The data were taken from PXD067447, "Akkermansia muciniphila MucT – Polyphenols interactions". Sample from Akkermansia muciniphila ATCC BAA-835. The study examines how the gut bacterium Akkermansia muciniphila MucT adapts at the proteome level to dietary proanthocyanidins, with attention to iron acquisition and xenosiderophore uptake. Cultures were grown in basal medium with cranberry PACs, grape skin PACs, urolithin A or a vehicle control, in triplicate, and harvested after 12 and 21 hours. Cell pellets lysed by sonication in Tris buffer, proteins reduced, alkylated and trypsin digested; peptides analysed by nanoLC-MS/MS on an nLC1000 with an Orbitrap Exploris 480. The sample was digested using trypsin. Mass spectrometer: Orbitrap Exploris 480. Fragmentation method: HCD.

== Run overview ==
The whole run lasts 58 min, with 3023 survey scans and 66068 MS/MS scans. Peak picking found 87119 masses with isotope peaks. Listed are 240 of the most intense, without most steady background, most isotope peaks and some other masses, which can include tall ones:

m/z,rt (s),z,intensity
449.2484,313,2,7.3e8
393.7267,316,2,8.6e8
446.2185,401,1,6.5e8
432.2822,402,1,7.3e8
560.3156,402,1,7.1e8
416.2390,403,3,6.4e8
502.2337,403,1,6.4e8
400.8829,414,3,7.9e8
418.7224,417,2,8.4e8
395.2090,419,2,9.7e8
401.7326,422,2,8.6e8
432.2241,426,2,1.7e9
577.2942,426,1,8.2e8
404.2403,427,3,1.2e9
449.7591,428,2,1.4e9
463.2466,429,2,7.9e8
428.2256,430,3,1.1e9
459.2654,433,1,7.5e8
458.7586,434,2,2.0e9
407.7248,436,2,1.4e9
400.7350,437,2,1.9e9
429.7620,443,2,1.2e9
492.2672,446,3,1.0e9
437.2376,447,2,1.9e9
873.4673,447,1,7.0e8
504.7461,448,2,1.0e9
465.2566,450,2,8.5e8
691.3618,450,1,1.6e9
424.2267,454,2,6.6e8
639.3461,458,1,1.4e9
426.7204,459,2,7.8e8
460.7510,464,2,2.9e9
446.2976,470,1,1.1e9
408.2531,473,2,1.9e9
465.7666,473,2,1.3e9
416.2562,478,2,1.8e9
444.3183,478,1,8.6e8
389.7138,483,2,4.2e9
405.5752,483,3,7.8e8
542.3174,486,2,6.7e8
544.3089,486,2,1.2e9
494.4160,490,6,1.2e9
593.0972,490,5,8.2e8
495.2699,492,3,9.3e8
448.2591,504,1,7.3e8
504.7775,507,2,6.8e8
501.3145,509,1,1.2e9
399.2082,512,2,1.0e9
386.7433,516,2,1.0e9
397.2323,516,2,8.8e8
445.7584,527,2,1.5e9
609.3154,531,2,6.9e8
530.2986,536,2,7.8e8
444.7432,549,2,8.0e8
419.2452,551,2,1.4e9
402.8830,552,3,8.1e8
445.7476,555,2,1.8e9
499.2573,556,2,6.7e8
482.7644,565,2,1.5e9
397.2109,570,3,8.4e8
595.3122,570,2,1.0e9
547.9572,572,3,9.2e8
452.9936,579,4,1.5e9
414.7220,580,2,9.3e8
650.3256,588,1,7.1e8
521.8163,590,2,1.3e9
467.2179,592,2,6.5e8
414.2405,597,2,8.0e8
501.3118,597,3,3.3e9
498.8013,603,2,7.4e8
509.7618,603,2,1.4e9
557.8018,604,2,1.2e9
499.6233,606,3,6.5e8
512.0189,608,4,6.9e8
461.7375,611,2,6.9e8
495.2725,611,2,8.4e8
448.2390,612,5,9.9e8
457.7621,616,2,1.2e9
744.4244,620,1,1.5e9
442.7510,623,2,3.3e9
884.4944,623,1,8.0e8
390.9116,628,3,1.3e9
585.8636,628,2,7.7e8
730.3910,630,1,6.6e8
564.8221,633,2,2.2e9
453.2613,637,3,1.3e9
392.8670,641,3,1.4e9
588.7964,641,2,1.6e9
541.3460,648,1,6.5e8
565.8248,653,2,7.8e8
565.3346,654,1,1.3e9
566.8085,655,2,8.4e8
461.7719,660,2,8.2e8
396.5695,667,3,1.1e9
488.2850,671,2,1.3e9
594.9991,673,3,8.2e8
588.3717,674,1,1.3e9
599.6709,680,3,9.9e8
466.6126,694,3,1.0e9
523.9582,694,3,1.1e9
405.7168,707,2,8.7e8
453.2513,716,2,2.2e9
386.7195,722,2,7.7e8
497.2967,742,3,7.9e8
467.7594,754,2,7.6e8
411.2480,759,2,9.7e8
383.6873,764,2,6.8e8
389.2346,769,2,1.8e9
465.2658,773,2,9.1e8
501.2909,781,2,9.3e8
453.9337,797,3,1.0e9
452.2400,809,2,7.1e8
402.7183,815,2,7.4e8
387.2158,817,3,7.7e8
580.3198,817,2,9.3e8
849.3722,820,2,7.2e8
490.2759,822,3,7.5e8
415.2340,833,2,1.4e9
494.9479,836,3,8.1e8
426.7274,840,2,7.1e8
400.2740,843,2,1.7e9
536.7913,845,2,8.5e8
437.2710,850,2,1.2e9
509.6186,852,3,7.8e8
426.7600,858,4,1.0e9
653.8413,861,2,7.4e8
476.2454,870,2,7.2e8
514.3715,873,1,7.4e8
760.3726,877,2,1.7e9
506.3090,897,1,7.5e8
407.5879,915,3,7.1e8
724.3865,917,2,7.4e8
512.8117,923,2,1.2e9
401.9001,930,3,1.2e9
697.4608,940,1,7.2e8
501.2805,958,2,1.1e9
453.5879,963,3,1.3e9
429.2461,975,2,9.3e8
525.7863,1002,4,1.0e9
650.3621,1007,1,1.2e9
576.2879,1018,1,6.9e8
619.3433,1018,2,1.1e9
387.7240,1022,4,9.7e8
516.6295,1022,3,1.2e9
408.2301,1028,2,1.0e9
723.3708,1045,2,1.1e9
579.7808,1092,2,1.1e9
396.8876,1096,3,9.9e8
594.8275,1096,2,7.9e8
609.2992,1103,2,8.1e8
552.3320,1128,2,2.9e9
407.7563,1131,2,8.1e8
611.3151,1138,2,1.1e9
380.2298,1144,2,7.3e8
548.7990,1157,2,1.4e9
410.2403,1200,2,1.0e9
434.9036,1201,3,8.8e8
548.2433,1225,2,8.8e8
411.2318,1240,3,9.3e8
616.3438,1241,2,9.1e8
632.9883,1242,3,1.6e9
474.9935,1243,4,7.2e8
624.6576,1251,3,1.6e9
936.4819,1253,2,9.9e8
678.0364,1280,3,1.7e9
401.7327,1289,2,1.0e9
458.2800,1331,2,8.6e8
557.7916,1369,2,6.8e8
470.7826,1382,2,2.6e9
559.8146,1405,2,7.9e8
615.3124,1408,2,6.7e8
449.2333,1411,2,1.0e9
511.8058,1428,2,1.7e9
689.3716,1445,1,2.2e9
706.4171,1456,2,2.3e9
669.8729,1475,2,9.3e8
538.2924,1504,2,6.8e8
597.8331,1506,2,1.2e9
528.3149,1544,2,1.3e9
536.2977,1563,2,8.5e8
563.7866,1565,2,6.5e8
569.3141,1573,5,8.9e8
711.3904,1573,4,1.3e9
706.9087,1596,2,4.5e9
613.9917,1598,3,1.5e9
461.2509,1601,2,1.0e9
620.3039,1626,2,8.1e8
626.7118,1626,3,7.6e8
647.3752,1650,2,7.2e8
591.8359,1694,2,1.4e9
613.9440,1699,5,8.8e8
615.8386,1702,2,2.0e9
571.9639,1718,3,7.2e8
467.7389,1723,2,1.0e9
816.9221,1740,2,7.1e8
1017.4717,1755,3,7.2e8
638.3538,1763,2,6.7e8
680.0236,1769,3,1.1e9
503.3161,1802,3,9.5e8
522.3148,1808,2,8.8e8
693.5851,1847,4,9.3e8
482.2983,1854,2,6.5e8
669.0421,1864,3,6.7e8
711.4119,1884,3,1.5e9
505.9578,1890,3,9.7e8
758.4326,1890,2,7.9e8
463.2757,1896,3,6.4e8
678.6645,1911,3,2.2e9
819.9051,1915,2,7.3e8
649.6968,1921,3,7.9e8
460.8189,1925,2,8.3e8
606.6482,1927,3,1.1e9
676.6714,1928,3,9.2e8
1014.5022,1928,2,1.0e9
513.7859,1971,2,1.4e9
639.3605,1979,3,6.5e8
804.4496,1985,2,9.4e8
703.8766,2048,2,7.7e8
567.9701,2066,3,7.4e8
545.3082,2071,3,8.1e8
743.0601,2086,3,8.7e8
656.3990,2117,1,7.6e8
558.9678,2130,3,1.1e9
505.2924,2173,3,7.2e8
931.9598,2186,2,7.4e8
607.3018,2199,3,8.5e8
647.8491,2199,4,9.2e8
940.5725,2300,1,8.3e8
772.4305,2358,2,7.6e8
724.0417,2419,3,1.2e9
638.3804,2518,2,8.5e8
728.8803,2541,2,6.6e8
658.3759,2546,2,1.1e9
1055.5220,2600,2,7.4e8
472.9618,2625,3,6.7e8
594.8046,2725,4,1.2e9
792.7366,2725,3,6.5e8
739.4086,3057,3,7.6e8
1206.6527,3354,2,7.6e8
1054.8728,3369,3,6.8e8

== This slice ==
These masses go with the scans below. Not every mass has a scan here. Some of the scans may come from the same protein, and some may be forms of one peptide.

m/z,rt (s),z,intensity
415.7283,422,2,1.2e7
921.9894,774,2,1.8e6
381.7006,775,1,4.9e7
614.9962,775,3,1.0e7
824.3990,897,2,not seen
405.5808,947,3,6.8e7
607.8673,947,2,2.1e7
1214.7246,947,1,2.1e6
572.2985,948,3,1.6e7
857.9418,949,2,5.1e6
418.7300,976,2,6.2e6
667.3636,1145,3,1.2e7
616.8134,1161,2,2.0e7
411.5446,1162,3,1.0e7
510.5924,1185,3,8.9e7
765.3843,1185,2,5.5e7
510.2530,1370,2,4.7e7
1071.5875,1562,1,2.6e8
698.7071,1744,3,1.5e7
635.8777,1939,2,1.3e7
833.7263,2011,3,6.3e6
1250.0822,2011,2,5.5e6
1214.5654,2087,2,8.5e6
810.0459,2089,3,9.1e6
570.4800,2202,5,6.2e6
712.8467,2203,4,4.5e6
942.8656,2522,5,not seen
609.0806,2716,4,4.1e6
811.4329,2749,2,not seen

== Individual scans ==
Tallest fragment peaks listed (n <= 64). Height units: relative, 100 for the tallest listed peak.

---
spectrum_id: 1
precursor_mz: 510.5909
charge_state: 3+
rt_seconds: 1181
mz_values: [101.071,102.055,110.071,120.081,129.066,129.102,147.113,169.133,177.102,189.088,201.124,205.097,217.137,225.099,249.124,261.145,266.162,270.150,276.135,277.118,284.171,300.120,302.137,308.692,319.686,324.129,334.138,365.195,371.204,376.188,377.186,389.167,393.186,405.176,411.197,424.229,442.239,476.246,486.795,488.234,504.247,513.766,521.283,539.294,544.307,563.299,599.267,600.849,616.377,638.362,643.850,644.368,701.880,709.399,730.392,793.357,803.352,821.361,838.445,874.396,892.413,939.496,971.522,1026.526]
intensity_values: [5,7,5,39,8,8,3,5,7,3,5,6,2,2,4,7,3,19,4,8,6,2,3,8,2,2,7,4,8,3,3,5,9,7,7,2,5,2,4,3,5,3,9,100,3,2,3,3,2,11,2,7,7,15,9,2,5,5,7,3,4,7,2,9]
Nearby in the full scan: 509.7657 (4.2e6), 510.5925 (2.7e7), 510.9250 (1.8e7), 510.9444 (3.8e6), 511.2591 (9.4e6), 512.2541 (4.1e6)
Peak assignments: y1 +K 147.11, y2 +H 284.17, y3 +S 371.20, y4 +A 442.24, y5 +P 539.29, y5++ 270.15, y6 +V 638.36, y6++ 319.69, y7 +A 709.40, y8 +E 838.45, y9 +T 939.50, y10 +S 1026.53, y10++ 513.77, y11++ +V 563.30, b2 +AG 129.07, b3 +F 276.14, b4 +E 405.18, b5 +V 504.25, b8 +STE 821.36, b9 +A 892.41, y1-H2O 129.10, y2-H2O 266.16, y3-H2O++ 177.10, y4-H2O 424.23, y5-H2O 521.28, y5-H2O++ 261.15, b8-H2O 803.35, b9-H2O 874.40, a2 101.07, int ST 189.09, int GF 205.10, int SH 225.10, int FE-CO 249.12, int FE 277.12, int TEA 302.14, int GFE 334.14, int FEV 376.19, int STEA 389.17, int PASH 393.19, imm. E 102.06, imm. H 110.07, imm. F 120.08
Proposed sequence: AGFEVSTEAVPASHK, probability 99%

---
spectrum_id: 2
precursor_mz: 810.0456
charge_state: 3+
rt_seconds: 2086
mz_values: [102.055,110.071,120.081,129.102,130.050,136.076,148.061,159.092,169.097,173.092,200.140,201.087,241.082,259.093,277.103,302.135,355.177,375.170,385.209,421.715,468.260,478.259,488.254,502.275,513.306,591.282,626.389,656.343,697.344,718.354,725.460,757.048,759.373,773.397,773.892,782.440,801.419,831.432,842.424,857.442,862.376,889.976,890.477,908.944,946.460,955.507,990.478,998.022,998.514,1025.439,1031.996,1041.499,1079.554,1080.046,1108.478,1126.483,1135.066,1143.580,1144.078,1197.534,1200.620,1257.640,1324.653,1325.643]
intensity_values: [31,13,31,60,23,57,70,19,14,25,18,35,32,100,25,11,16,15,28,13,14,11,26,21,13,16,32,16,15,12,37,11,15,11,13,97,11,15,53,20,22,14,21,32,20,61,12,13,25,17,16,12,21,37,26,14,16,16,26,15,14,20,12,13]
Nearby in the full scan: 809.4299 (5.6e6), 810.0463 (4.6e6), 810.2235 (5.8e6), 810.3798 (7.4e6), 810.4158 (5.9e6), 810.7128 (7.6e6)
Peak assignments: y1 +E 148.06, y2 +E 277.10, b3 +MKD 375.17, b4 +L 488.25, b6 +PA 656.34, b7 +W 842.42, b7++ 421.72, b8 +L 955.51, b8++ 478.26, b13++ 773.40, b15++ +PA 857.44, b16++ +C 908.94, b17++ +Y 990.48, y1-H2O 130.05, y2-H2O 259.09, b18-H2O++ 1032.00, int TAE 302.14, int PAW 355.18, int LPAW 468.26, int PSKDY 591.28, imm. E 102.06, imm. Y 136.08, imm. W 159.09, b13++ isotope 773.89
Proposed sequence: MKDLPAWLPSKDYPACYTAEE, probability 99%
Probably co-isolated: VLKDAVVVSSGDDFVNIQYTDGVAKVSYKDLTDAQQR (5+), giving y4 502.28, b6 626.39, y6 718.35, b7 725.46, y7 831.43, y8 946.46, y11 1324.65

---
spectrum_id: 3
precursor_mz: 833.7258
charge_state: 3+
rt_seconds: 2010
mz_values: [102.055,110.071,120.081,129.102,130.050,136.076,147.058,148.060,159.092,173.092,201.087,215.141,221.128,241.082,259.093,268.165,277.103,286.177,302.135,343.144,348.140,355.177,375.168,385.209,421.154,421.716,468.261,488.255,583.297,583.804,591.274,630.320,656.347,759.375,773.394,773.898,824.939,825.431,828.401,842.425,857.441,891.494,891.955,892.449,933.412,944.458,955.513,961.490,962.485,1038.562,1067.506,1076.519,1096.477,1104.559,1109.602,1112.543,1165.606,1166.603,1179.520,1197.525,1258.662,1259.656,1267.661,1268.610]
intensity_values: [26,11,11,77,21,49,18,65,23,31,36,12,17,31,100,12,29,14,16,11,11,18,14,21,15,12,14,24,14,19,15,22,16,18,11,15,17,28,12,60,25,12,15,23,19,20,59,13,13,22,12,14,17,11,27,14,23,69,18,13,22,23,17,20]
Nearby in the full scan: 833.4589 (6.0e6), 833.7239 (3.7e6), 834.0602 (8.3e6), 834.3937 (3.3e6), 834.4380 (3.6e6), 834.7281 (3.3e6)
Compared with scan 2, the neutral mass is about 71.04 Da heavier. The peaks in common include that scan's b6, b7, b7++, b8, b13++, b15++, y1 and y2. Moved by the same mass, divided by the ion's charge: that scan's b16++ to 944.46.
Peak assignments: y1 +E 148.06, y2 +E 277.10, y3 +A 348.14, b3 +MKD 375.17, b4 +L 488.26, b6 +PA 656.35, b7 +W 842.43, b7++ 421.72, b8 +L 955.51, b13++ 773.39, b15++ +PA 857.44, b16++ +C[Propionamide] 944.46, b18++ +YT 1076.52, y1-H2O 130.05, y2-H2O 259.09, b18-H2O++ 1067.51, int TAE 302.14, int PAC[Propionamide] 343.14, int PAW 355.18, int LPAW 468.26, imm. E 102.06, imm. Y 136.08, imm. W 159.09, b13++ isotope 773.90
Proposed sequence: MKDLPAWLPSKDYPAC[Propionamide]YTAEE, probability 70%; alternatively none of these, probability 30%

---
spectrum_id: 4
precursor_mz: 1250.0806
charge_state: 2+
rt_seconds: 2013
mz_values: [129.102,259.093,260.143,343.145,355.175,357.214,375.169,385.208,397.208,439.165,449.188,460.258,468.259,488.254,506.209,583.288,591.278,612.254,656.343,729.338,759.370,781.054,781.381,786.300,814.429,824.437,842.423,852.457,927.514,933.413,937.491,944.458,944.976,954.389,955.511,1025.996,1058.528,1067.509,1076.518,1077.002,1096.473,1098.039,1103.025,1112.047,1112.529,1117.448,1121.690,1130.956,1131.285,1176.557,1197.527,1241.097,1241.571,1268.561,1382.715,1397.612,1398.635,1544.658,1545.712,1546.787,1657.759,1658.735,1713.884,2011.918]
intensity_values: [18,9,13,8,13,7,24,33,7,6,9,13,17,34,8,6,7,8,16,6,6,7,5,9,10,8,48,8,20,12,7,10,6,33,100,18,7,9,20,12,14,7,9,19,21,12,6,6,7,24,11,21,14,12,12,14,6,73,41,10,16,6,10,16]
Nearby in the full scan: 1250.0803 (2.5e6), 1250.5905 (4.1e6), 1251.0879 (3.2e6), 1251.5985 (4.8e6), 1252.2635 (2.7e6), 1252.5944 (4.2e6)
Relative to scan 2, the neutral mass is about 71.03 Da heavier. Shared peaks include that scan's b3, b4, b6, b7 and b8. Moved by the same mass, divided by the ion's charge: scan 2's b16++ to 944.46, b17++ to 1026.00.
Peak assignments: y4 449.19, y5 +Y 612.25, y6 +C[Propionamide] 786.30, y8 +PA 954.39, y9 +Y 1117.45, y13 1544.66, y14 +L 1657.76, y17 +PAW 2011.92, b2 +MK 260.14, b3 +D 375.17, b4 +L 488.25, b6 +PA 656.34, b7 +W 842.42, b8 +L 955.51, b12 1382.72, b15 +YPA 1713.88, b16++ +C[Propionamide] 944.46, b17++ +Y 1026.00, b18++ +T 1076.52, b19++ +A 1112.05, b20++ +E 1176.56, y2-H2O 259.09, b8-H2O 937.49, b18-H2O++ 1067.51, b19-H2O++ 1103.03, a4 460.26, a7 814.43, a8 927.51, precursor-NH3++ 1241.57, int PAC[Propionamide] 343.15, int PAW 355.18, int KDL 357.21, int DLPA 397.21, int C[Propionamide]YT 439.17, int LPAW 468.26, int YPAC[Propionamide] 506.21, int PSKDY 591.28
Proposed sequence: MKDLPAWLPSKDYPAC[Propionamide]YTAEE, probability 75%; alternatively none of these, probability 25%

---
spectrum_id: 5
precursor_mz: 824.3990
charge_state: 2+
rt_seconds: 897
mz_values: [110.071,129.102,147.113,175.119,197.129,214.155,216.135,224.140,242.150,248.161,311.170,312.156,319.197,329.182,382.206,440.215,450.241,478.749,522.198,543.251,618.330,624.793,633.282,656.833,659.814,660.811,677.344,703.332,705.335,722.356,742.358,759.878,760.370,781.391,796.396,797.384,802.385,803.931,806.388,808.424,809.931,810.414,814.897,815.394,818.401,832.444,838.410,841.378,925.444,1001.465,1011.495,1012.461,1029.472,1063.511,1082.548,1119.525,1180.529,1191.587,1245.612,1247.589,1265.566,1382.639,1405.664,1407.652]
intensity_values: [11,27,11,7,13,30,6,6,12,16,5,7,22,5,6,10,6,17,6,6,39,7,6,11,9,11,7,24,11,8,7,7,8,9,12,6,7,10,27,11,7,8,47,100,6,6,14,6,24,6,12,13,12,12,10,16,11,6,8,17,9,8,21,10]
Peak assignments: y1 +K 147.11, y2 +T 248.16, y3 +A 319.20, y4 +M 450.24, y6 +PA 618.33, y7 +Y 781.39, y8 +G 838.41, y9 +S 925.44, y11 +GH 1119.53, y13 +GA 1247.59, y14++ +A 659.81, y15 +S 1405.66, y15++ 703.33, y16++ +I 759.88, b2 +QI 242.15, b3 +S 329.18, b8 722.36, b11 +SGY 1029.47, y1-H2O 129.10, b2-H2O 224.14, b3-H2O 311.17, b3-NH3 312.16, b4-H2O 382.21, b5-NH3 440.22, b8-NH3 705.34, b11-NH3 1012.46, b13-NH3 1180.53, a2 214.16, precursor-H2O++ 814.90, precursor-NH3++ 815.39, imm. H 110.07
Proposed sequence: QISAGAGHSGYPAMATK at M+1, probability 90%

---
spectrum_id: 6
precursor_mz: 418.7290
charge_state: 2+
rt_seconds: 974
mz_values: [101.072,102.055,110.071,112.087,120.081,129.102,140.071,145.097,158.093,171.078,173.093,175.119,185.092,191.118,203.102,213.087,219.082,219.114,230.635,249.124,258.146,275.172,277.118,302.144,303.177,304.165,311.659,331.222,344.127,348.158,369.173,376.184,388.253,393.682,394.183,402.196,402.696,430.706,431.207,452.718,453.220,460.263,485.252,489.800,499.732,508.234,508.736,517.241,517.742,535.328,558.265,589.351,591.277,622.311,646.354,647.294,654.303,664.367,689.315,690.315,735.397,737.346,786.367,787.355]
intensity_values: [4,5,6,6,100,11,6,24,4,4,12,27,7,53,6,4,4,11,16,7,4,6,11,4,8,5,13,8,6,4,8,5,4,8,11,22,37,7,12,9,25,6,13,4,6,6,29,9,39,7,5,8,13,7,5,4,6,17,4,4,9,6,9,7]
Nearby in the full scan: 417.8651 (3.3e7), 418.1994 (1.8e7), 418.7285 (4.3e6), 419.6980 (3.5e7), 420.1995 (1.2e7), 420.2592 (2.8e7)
Peak assignments: y2 +QK 275.17, y3 +L 388.25, y4 +F 535.33, y5 +E 664.37, y6 +A 735.40, b2 +TA 173.09, y1-H2O 129.10, y2-NH3 258.15, y5-H2O 646.35, a2 145.10, int AEF 348.16, imm. Q 101.07, imm. E 102.06, imm. F 120.08
Proposed sequence: TAEFLQK, probability 99%

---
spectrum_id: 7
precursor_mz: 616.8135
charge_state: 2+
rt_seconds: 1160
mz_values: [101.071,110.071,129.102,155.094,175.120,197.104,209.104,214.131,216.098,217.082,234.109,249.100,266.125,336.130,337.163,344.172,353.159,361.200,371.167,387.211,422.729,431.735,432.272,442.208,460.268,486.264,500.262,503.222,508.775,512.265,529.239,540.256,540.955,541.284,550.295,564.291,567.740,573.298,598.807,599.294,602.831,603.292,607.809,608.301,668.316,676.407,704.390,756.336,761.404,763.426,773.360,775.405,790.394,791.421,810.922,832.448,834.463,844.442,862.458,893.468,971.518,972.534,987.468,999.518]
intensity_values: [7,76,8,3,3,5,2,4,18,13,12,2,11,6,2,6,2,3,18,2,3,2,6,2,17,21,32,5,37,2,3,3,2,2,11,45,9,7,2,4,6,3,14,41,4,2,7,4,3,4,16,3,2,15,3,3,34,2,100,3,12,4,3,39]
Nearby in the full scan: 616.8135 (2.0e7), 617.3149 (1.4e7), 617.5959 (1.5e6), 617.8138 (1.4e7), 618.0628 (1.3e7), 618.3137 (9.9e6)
Peak assignments: y2 +QS 234.11, y3 +H 371.17, y4 +A 442.21, y5 +S 529.24, y7 +PF 773.36, b2 +GR 214.13, b3 +F 361.20, b4 +V 460.27, b6 +PF 704.39, b7 +S 791.42, b8 +A 862.46, b8++ 431.74, b9 +H 999.52, b9++ 500.26, b10++ +Q 564.29, y2-H2O 216.10, y2-NH3 217.08, y3-H2O 353.16, y7-NH3 756.34, b2-NH3 197.10, b3-NH3 344.17, b7-H2O++ 387.21, b8-H2O 844.44, b8-H2O++ 422.73, a4 432.27, a7 763.43, a8 834.46, a9 971.52, precursor-H2O++ 607.81, precursor-NH3++ 608.30, int AH 209.10, int HQ 266.13, int AHQ 337.16, int PFSAH 540.26, int PFSAHQ 668.32, imm. Q 101.07, imm. H 110.07
Proposed sequence: GRFVPFSAHQS, probability 99%

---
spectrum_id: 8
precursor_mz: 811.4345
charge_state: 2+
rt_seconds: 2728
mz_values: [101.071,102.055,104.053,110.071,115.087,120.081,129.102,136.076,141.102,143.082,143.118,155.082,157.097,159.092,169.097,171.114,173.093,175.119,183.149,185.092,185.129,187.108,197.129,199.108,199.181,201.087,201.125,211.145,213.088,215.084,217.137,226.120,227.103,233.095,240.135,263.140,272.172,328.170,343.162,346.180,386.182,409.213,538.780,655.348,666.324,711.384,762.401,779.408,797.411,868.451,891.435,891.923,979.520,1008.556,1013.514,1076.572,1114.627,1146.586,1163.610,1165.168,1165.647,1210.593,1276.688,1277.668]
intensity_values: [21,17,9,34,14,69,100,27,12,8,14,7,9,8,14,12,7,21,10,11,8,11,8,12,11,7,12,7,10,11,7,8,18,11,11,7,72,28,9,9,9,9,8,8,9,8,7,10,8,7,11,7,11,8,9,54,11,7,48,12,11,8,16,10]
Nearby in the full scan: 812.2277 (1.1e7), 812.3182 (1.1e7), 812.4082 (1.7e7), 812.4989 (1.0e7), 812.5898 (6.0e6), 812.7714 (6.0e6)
Peak assignments: y1 +R 175.12, y3 +FS 409.21, y6 +AAD 666.32, y7 +L 779.41, y9 +SL 979.52, y10 +P 1076.57, y10++ 538.78, y11 +S 1163.61, y12 +I 1276.69, b2 +MT 233.10, b3 +I 346.18, y11-NH3 1146.59, b2-H2O 215.08, b3-H2O 328.17, imm. M 104.05, imm. F 120.08
Proposed sequence: MTIISPSLLAADFSR, probability 99%

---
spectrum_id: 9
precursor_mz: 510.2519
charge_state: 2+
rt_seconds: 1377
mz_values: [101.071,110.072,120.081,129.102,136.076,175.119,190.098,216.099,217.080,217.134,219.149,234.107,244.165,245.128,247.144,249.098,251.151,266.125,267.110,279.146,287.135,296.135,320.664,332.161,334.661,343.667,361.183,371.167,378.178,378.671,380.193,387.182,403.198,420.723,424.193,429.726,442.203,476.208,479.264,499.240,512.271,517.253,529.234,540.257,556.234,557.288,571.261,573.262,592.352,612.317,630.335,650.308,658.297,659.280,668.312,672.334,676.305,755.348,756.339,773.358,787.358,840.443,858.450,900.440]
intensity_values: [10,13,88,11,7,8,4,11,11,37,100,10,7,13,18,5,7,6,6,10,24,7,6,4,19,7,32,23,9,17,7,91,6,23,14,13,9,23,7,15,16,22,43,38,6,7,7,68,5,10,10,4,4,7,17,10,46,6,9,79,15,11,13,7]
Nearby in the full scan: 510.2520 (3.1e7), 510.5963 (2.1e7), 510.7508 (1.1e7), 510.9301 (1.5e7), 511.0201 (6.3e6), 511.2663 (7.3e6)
Compared with scan 7, this peptide measures about 213.12 Da lighter. Shared peaks include that scan's y2, y3, y4, y5 and y7. Moved by the same mass: that scan's b4 to 247.14 (b2 here).
Peak assignments: y2 +QS 234.11, y3 +H 371.17, y4 +A 442.20, y5 +S 529.23, y6 +F 676.31, y7 +P 773.36, y7++ 387.18, b2 +FV 247.14, y2-H2O 216.10, y2-NH3 217.08, y4-H2O 424.19, y6-H2O 658.30, y6-NH3 659.28, y7-H2O 755.35, y7-H2O++ 378.18, y7-NH3++ 378.67, a2 219.15, int PF-CO 217.13, int PF 245.13, int HQ 266.13, int SAH 296.14, int PFS 332.16, int PFSA 403.20, int PFSAH 540.26, int PFSAHQ 668.31, imm. Q 101.07, imm. H 110.07, imm. F 120.08
Proposed sequence: FVPFSAHQS, probability 99%
Probably co-isolated: EHIHILDVPDGER (3+), giving y1 175.12, b2 267.11, y3 361.18, b3 380.19, y4 476.21, b4 517.25, y5 573.26, b5 630.34, y6 672.33, y7 787.36, b7 858.45, y8 900.44

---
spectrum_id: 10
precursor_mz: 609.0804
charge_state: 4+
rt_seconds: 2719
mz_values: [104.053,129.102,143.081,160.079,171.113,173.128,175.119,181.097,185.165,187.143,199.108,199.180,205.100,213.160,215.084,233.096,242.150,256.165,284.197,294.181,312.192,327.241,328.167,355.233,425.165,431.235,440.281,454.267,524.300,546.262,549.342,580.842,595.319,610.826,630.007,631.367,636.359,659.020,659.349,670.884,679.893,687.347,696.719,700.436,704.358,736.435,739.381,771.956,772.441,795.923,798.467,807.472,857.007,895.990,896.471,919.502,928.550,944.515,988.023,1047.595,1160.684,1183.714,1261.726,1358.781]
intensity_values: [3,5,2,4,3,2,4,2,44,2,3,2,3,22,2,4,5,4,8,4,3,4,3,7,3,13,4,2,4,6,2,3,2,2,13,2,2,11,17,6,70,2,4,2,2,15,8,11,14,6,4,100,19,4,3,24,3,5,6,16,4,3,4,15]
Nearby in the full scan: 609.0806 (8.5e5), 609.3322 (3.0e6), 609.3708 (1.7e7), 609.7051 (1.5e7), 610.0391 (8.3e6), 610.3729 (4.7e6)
Compared with scan 8, this peptide measures about 811.44 Da heavier. Shared peaks include that scan's b2 and y1. Moved by the same mass, divided by the ion's charge: scan 8's y10++ to 944.52 (y17++ here).
Peak assignments: y1 +R 175.12, y10++ 610.83, y13++ +AAD 739.38, y14++ +L 795.92, y16++ +SL 895.99, y17++ +P 944.52, y17+++ 630.01, y18++ +S 988.02, y18+++ 659.02, y19+++ +I 696.72, b2 +MT 233.10, b2-H2O 215.08, b3-H2O 328.17, a2 205.10, imm. M 104.05
Proposed sequence: MTIISPSLLAADFSRIGEEARR, probability 90%
Probably co-isolated: IVAALPTIKFLLDQGAR (3+), giving b2 213.16, b3 284.20, b4 355.23, y4 431.24, y5 546.26, y6 659.35, y8 919.50, y9 1047.60, y10 1160.68, y11 1261.73, y12 1358.78

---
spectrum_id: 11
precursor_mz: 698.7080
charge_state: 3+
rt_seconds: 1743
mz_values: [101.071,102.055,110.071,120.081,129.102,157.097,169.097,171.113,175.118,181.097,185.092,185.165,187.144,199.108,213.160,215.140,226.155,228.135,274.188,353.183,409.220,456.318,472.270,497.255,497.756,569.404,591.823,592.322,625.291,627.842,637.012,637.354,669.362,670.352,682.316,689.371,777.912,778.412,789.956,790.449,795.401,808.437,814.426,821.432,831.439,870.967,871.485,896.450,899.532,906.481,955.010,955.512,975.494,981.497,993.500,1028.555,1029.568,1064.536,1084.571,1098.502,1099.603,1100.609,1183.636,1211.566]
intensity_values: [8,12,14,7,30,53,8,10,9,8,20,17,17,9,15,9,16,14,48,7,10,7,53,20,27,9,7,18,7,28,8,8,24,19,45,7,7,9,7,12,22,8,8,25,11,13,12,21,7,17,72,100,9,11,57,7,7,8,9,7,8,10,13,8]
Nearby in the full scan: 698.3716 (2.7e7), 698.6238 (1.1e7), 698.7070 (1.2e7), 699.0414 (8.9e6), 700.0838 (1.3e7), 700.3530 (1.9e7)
Peak assignments: no ion series assigned
Proposed sequence: no peptide assigned

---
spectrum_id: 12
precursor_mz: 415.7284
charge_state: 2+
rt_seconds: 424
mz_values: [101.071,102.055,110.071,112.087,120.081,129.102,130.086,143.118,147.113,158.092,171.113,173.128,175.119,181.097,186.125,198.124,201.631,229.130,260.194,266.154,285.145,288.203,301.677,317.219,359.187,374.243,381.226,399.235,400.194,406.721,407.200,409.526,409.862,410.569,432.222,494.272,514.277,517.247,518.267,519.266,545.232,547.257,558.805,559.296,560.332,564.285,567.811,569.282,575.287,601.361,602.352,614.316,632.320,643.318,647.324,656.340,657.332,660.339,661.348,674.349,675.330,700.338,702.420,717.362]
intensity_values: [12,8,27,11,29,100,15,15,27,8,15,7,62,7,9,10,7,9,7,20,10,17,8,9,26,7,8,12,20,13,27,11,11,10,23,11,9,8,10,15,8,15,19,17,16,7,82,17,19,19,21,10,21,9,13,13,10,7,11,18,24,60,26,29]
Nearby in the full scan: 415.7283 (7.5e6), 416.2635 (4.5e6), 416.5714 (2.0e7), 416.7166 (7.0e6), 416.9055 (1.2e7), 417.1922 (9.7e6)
Peak assignments: y1 +R 175.12, y4++ +EAR 266.15, y5 +E 660.34, y6 +G 717.36, y6++ 359.19, b2 +IG 171.11, b6 656.34, y1-NH3 158.09, y4-NH3 514.28, y5-NH3 643.32, y6-NH3 700.34, a2 143.12, precursor-H2O++ 406.72, imm. E 102.06, imm. R-NH3 112.09
Proposed sequence: IGEEARR, probability 50%; alternatively none of these, probability 50%

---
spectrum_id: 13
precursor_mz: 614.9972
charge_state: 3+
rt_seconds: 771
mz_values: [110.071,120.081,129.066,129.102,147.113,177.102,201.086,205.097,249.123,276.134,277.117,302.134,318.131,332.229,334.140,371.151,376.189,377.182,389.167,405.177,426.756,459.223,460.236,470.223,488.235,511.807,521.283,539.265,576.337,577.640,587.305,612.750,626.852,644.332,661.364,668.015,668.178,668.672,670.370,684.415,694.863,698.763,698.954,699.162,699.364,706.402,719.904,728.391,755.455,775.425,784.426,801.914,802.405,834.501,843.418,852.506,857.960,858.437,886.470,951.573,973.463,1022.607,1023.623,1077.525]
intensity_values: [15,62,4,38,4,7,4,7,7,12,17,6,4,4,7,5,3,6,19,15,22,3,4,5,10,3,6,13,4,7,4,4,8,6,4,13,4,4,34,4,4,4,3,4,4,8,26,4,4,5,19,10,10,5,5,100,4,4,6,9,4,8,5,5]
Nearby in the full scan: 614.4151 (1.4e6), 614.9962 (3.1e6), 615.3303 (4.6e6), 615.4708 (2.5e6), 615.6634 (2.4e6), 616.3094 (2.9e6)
Compared with scan 1, the neutral mass is about 313.22 Da heavier. The peaks in common include that scan's b2, b3, b4 and y1. Moved by the same mass, divided by the ion's charge: that scan's y3 to 684.42 (y6 here), y4 to 755.46 (y7 here), y5 to 852.51 (y8 here), y5++ to 426.76 (y8++ here), y6 to 951.57 (y9 here).
Peak assignments: y1 +K 147.11, y3 +GK 332.23, y6 +SHK 684.42, y7 +A 755.46, y8 +P 852.51, y8++ 426.76, y9 +V 951.57, y10 +A 1022.61, y10++ 511.81, y12++ +TE 626.85, y13++ +S 670.37, y14++ +V 719.90, y15++ +E 784.43, y16++ +F 857.96, y17++ +G 886.47, b2 +AG 129.07, b3 +F 276.13, b4 +E 405.18, y1-H2O 129.10, y8-H2O 834.50, y13-H2O++ 661.36, y15-H2O++ 775.43, b10-H2O 973.46, a4 377.18, int GF-CO 177.10, int EA 201.09, int GF 205.10, int FE-CO 249.12, int FE 277.12, int TEA 302.13, int STE 318.13, int GFE 334.14, int FEV 376.19, int STEA 389.17, int PASHK 521.28, imm. H 110.07, imm. F 120.08
Proposed sequence: AGFEVSTEAVPASHKGKK, probability 99%

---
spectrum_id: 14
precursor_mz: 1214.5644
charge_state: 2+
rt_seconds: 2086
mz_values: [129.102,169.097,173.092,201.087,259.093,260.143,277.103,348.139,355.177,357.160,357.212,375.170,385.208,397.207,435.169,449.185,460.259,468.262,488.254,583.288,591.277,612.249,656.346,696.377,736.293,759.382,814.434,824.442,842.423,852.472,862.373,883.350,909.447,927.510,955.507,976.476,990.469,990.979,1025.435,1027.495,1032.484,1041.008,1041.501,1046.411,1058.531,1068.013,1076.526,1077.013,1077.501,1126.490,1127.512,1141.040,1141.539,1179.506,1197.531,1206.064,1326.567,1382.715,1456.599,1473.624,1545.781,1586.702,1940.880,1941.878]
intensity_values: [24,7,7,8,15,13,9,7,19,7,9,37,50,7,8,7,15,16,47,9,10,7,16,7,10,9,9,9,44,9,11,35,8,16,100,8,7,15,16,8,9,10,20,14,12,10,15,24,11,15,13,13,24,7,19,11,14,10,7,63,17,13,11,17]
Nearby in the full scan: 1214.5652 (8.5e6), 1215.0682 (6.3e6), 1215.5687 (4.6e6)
Same neutral mass as scan 2, in a different charge state and at about the same time. Recurring here: that scan's b3, b4, b6, b7, b8, b17++ and y2.
Peak assignments: y2 +EE 277.10, y3 +A 348.14, y4 +T 449.19, y5 +Y 612.25, y8 +PAC 883.35, y9 +Y 1046.41, y13 1473.62, y14 +L 1586.70, y17 +PAW 1940.88, y18++ +L 1027.50, b2 +MK 260.14, b3 +D 375.17, b4 +L 488.25, b6 +PA 656.35, b7 +W 842.42, b8 +L 955.51, b12 1382.72, b13 +Y 1545.78, b17++ 990.47, b18++ +T 1041.01, b19++ +A 1076.53, b20++ +E 1141.04, y2-H2O 259.09, y13-NH3 1456.60, b3-H2O 357.16, b18-NH3++ 1032.48, b19-NH3++ 1068.01, a4 460.26, a7 814.43, a8 927.51, precursor-NH3++ 1206.06, int PA 169.10, int TA 173.09, int AE 201.09, int PAW 355.18, int KDL 357.21, int DLPA 397.21, int YPAC 435.17, int LPAW 468.26, int PSKDY 591.28, b17++ isotope 990.98, b18++ isotope 1041.50, b20++ isotope 1141.54, y17 isotope 1941.88
Proposed sequence: MKDLPAWLPSKDYPACYTAEE, probability 99%

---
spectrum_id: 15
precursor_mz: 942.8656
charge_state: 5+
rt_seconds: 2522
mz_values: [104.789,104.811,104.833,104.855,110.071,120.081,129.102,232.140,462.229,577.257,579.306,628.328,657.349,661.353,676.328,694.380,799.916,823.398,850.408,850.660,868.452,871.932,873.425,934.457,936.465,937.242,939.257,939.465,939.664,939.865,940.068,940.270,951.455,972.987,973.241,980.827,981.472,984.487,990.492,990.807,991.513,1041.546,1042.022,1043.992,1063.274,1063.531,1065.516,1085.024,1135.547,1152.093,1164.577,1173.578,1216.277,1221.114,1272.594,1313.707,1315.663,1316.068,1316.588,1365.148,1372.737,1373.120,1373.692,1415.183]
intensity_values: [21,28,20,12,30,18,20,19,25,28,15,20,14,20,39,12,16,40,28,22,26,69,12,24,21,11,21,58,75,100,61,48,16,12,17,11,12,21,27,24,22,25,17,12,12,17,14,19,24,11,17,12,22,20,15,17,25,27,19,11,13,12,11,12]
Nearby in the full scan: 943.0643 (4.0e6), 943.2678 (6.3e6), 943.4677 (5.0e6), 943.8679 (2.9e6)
Peak assignments: no ion series assigned
Proposed sequence: unknown

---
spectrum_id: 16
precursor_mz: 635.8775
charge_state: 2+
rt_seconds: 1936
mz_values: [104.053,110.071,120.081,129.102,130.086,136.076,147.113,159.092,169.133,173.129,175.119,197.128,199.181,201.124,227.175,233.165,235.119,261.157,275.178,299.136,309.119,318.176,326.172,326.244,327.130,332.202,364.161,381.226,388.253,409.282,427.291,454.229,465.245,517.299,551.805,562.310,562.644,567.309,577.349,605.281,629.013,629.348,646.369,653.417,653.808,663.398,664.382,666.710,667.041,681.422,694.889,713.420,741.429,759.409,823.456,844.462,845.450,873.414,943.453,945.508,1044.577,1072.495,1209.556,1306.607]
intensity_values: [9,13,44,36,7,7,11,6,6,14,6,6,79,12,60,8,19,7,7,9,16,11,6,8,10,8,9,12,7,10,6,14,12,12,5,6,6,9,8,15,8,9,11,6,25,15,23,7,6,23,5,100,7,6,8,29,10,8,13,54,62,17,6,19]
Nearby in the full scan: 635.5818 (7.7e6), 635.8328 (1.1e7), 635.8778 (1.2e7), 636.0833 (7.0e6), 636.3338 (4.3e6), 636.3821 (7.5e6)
Peak assignments: y1 +K 147.11, y3 +QL 388.25, y4 +E 517.30, y6 +PV 713.42, y7 +M 844.46, y8 +T 945.51, y9 +V 1044.58, b2 +LI 227.18, b3 +V 326.24, b4 +T 427.29, y1-H2O 129.10, y1-NH3 130.09, b4-H2O 409.28, a2 199.18, int PV-CO 169.13, int VT-CO 173.13, int PV 197.13, int VT 201.12, int PVE 326.17, int PVEQ 454.23, imm. M 104.05
Proposed sequence: LIVTMPVEQLK, probability 99%

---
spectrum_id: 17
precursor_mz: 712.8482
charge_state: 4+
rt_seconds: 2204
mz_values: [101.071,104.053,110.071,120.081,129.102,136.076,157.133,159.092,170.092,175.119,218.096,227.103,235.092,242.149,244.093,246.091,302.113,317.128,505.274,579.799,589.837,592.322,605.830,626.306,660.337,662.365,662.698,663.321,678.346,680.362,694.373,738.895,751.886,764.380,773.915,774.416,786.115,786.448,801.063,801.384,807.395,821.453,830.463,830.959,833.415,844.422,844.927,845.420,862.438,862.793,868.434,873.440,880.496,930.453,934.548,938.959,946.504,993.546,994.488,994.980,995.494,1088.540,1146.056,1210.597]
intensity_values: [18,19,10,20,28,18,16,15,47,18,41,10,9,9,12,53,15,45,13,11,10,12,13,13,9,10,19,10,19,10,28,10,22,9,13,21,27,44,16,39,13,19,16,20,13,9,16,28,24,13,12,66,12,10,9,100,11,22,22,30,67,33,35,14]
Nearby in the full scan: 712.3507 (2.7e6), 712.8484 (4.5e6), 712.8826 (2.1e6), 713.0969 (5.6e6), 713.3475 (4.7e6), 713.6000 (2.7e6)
Peak assignments: y1 +R 175.12, y7 946.50, y9++ +PD 579.80, y11++ +TK 694.37, y12++ +D 751.89, y13++ +W 844.93, y14++ +G 873.44, y15++ +M 938.96, y15+++ 626.31, y16++ +I 995.49, y17++ +W 1088.54, y18++ +D 1146.06, y18+++ 764.38, y21+++ +ALQ 868.43, b2 +NM 246.09, b3 +A 317.13, y15-NH3++ 930.45, a2 218.10, int LQ 242.15, int QD 244.09, int DW 302.11, imm. Q 101.07, imm. M 104.05, imm. H 110.07, imm. W 159.09
Proposed sequence: NMALQDWIMGWDTKPDRLHHPMR, probability 99%

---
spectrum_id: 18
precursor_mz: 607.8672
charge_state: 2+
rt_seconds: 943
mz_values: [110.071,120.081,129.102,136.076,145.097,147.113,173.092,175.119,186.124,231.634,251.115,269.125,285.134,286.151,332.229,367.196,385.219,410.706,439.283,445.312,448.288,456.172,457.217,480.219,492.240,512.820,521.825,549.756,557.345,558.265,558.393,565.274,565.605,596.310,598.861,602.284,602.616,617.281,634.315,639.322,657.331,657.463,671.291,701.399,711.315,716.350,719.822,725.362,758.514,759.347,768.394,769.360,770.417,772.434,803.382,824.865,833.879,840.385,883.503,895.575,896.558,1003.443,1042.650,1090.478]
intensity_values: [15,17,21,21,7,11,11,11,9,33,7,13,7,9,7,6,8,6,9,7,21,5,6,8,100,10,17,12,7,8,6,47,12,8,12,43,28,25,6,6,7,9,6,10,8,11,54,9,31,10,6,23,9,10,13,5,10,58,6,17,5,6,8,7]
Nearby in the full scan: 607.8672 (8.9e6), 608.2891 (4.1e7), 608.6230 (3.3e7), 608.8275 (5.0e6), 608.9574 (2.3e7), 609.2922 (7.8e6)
Peak assignments: y1 +K 147.11, y3 +GK 332.23, y4 +L 445.31, y5 +I 558.39, y6 +V 657.46, y7 +T 758.51, y8 +H 895.58, y8++ 448.29, y9 +F 1042.65, y9++ 521.83, y10++ +A 557.35, b2 +TA 173.09, b4 +FH 457.22, b5 +T 558.27, b6 +V 657.33, b7 +I 770.42, b8 +L 883.50, y1-H2O 129.10, y8-H2O++ 439.28, y9-H2O++ 512.82, b6-H2O 639.32, a2 145.10, precursor-H2O++ 598.86, imm. H 110.07, imm. F 120.08
Proposed sequence: TAFHTVILGKK, probability 99%
Probably co-isolated: ERVPNEDYSVGDRMR (3+), giving y1 175.12, b2 286.15, b3 385.22, b5 596.31, b7 840.39, b8 1003.44, b9 1090.48

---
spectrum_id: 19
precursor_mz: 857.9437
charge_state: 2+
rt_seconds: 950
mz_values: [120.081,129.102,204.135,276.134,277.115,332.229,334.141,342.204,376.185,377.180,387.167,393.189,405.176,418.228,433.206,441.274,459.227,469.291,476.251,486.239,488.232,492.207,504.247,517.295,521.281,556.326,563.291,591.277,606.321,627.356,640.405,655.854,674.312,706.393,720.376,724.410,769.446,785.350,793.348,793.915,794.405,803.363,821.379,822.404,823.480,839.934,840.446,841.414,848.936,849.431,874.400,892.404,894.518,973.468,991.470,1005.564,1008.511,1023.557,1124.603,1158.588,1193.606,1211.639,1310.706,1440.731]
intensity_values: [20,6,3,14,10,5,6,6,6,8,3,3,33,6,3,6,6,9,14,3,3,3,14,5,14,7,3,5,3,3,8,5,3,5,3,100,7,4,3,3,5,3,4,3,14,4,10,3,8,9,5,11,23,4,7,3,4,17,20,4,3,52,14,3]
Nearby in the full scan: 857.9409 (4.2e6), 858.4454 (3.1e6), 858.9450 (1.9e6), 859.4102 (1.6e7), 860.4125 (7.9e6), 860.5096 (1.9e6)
Relative to scan 13, this peptide measures about 128.10 Da lighter. Recurring here: that scan's b3 and b4. Moved by the same mass: that scan's y3 to 204.14 (y2 here), y6 to 556.33 (y5 here), y7 to 627.36 (y6 here), y8 to 724.41 (y7 here), y9 to 823.48 (y8 here).
Peak assignments: y2 +GK 204.14, y3 +K 332.23, y4 +H 469.29, y5 +S 556.33, y6 +A 627.36, y7 +P 724.41, y8 +V 823.48, y9 +A 894.52, y10 +E 1023.56, y11 +T 1124.60, y12 +S 1211.64, y12++ 606.32, y13 +V 1310.71, y13++ 655.85, y14++ +E 720.38, y15++ +F 793.92, b3 +AGF 276.13, b4 +E 405.18, b5 +V 504.25, b6 +S 591.28, b9 +TEA 892.40, b10 +V 991.47, y1-H2O 129.10, y7-H2O 706.39, b4-H2O 387.17, b5-H2O 486.24, b7-H2O 674.31, b8-H2O 803.36, b9-H2O 874.40, b10-H2O 973.47, a4 377.18, a5 476.25, precursor-H2O++ 848.94, precursor-NH3++ 849.43, int GFE 334.14, int FEV 376.19, int PASH 393.19, int GFEV 433.21, int PASHK 521.28, imm. F 120.08
Proposed sequence: AGFEVSTEAVPASHKGK, probability 99%

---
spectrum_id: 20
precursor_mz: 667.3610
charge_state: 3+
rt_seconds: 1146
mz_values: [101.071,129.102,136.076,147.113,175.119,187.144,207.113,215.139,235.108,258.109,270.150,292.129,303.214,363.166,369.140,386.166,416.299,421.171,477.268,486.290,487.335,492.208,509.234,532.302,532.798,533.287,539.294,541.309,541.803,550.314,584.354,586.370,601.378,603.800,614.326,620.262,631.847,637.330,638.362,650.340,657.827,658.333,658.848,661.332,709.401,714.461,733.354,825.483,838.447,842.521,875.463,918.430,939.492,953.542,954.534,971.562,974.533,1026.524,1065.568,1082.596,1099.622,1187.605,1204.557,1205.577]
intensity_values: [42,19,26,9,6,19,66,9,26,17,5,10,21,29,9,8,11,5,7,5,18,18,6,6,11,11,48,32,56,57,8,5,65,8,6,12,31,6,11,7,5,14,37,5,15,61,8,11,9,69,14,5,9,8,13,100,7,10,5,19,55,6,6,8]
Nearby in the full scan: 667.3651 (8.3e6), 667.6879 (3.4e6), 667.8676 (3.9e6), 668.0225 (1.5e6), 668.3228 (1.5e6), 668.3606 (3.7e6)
Relative to scan 1, the neutral mass is about 470.31 Da heavier. Shared peaks include that scan's y1, y5, y5++, y6, y7, y8, y9 and y10.
Peak assignments: y1 +K 147.11, y5 539.29, y5++ 270.15, y6 +V 638.36, y7 +A 709.40, y8 +E 838.45, y9 +T 939.49, y10 +S 1026.52, b2 +TL 215.14, b8 875.46, b9 +V 974.53, y1-H2O 129.10, b12-H2O++ 637.33, a2 187.14, imm. Q 101.07
Proposed sequence: TLQKAGFEVSTEAVPASHK, probability 90%

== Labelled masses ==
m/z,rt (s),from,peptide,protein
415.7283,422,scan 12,IGEEARR (only a guess),"rpe, if the peptide is right"
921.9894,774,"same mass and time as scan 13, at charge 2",AGFEVSTEAVPASHKGKK,MnmC-like methyltransferase domain-containing protein (B2UPZ5)
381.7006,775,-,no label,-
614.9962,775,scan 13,AGFEVSTEAVPASHKGKK,MnmC-like methyltransferase domain-containing protein (B2UPZ5)
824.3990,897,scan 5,QISAGAGHSGYPAMATK at M+1,Peptidase M60 domain-containing protein (B2ULE8)
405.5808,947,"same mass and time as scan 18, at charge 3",TAFHTVILGKK,MnmC-like methyltransferase domain-containing protein (B2UPZ5)
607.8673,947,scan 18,TAFHTVILGKK,MnmC-like methyltransferase domain-containing protein (B2UPZ5)
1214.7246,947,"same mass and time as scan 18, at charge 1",TAFHTVILGKK,MnmC-like methyltransferase domain-containing protein (B2UPZ5)
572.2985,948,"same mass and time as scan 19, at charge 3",AGFEVSTEAVPASHKGK,MnmC-like methyltransferase domain-containing protein (B2UPZ5)
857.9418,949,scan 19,AGFEVSTEAVPASHKGK,MnmC-like methyltransferase domain-containing protein (B2UPZ5)
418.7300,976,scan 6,TAEFLQK,Peptidase M60 domain-containing protein (B2ULE8)
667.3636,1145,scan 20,TLQKAGFEVSTEAVPASHK,MnmC-like methyltransferase domain-containing protein (B2UPZ5)
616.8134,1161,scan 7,GRFVPFSAHQS,MnmC-like methyltransferase domain-containing protein (B2UPZ5)
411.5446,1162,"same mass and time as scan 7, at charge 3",GRFVPFSAHQS,MnmC-like methyltransferase domain-containing protein (B2UPZ5)
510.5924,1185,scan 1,AGFEVSTEAVPASHK,MnmC-like methyltransferase domain-containing protein (B2UPZ5)
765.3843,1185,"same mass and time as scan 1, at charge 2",AGFEVSTEAVPASHK,MnmC-like methyltransferase domain-containing protein (B2UPZ5)
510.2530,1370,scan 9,FVPFSAHQS,MnmC-like methyltransferase domain-containing protein (B2UPZ5)
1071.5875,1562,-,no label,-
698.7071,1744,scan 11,no label,-
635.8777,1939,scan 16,LIVTMPVEQLK,Peptidase M60 domain-containing protein (B2ULE8)
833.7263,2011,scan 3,MKDLPAWLPSKDYPAC[Propionamide]YTAEE (uncertain),"Peptidase M60 domain-containing protein (B2ULE8), if the peptide is right"
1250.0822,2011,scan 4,MKDLPAWLPSKDYPAC[Propionamide]YTAEE (uncertain),"Peptidase M60 domain-containing protein (B2ULE8), if the peptide is right"
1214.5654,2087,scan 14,MKDLPAWLPSKDYPACYTAEE,Peptidase M60 domain-containing protein (B2ULE8)
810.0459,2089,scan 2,MKDLPAWLPSKDYPACYTAEE,Peptidase M60 domain-containing protein (B2ULE8)
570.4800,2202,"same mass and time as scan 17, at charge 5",NMALQDWIMGWDTKPDRLHHPMR,Peptidase M60 domain-containing protein (B2ULE8)
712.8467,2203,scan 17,NMALQDWIMGWDTKPDRLHHPMR,Peptidase M60 domain-containing protein (B2ULE8)
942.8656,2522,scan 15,no label,-
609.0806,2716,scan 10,MTIISPSLLAADFSRIGEEARR,rpe
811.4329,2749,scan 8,MTIISPSLLAADFSR,rpe

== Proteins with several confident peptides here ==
- Scans 1, 7, 9, 13, 18, 19 and 20: 7 peptides of MnmC-like methyltransferase domain-containing protein (Amuc_0693, B2UPZ5). These scans cover residues 183-226 of its 226 residues.
- Scans 2, 5, 6, 14, 16 and 17: 5 peptides of Peptidase M60 domain-containing protein (Amuc_1514, B2ULE8). These scans cover residues 405-415, 423-452, 458-474 and 640-660 of its 660 residues. Scans 3 and 4 may belong here too.
- Scans 8 and 10: 2 peptides of Ribulose-phosphate 3-epimerase (rpe, B2UM28). These scans cover residues 1-22 of its 217 residues. Scan 12 may belong here too.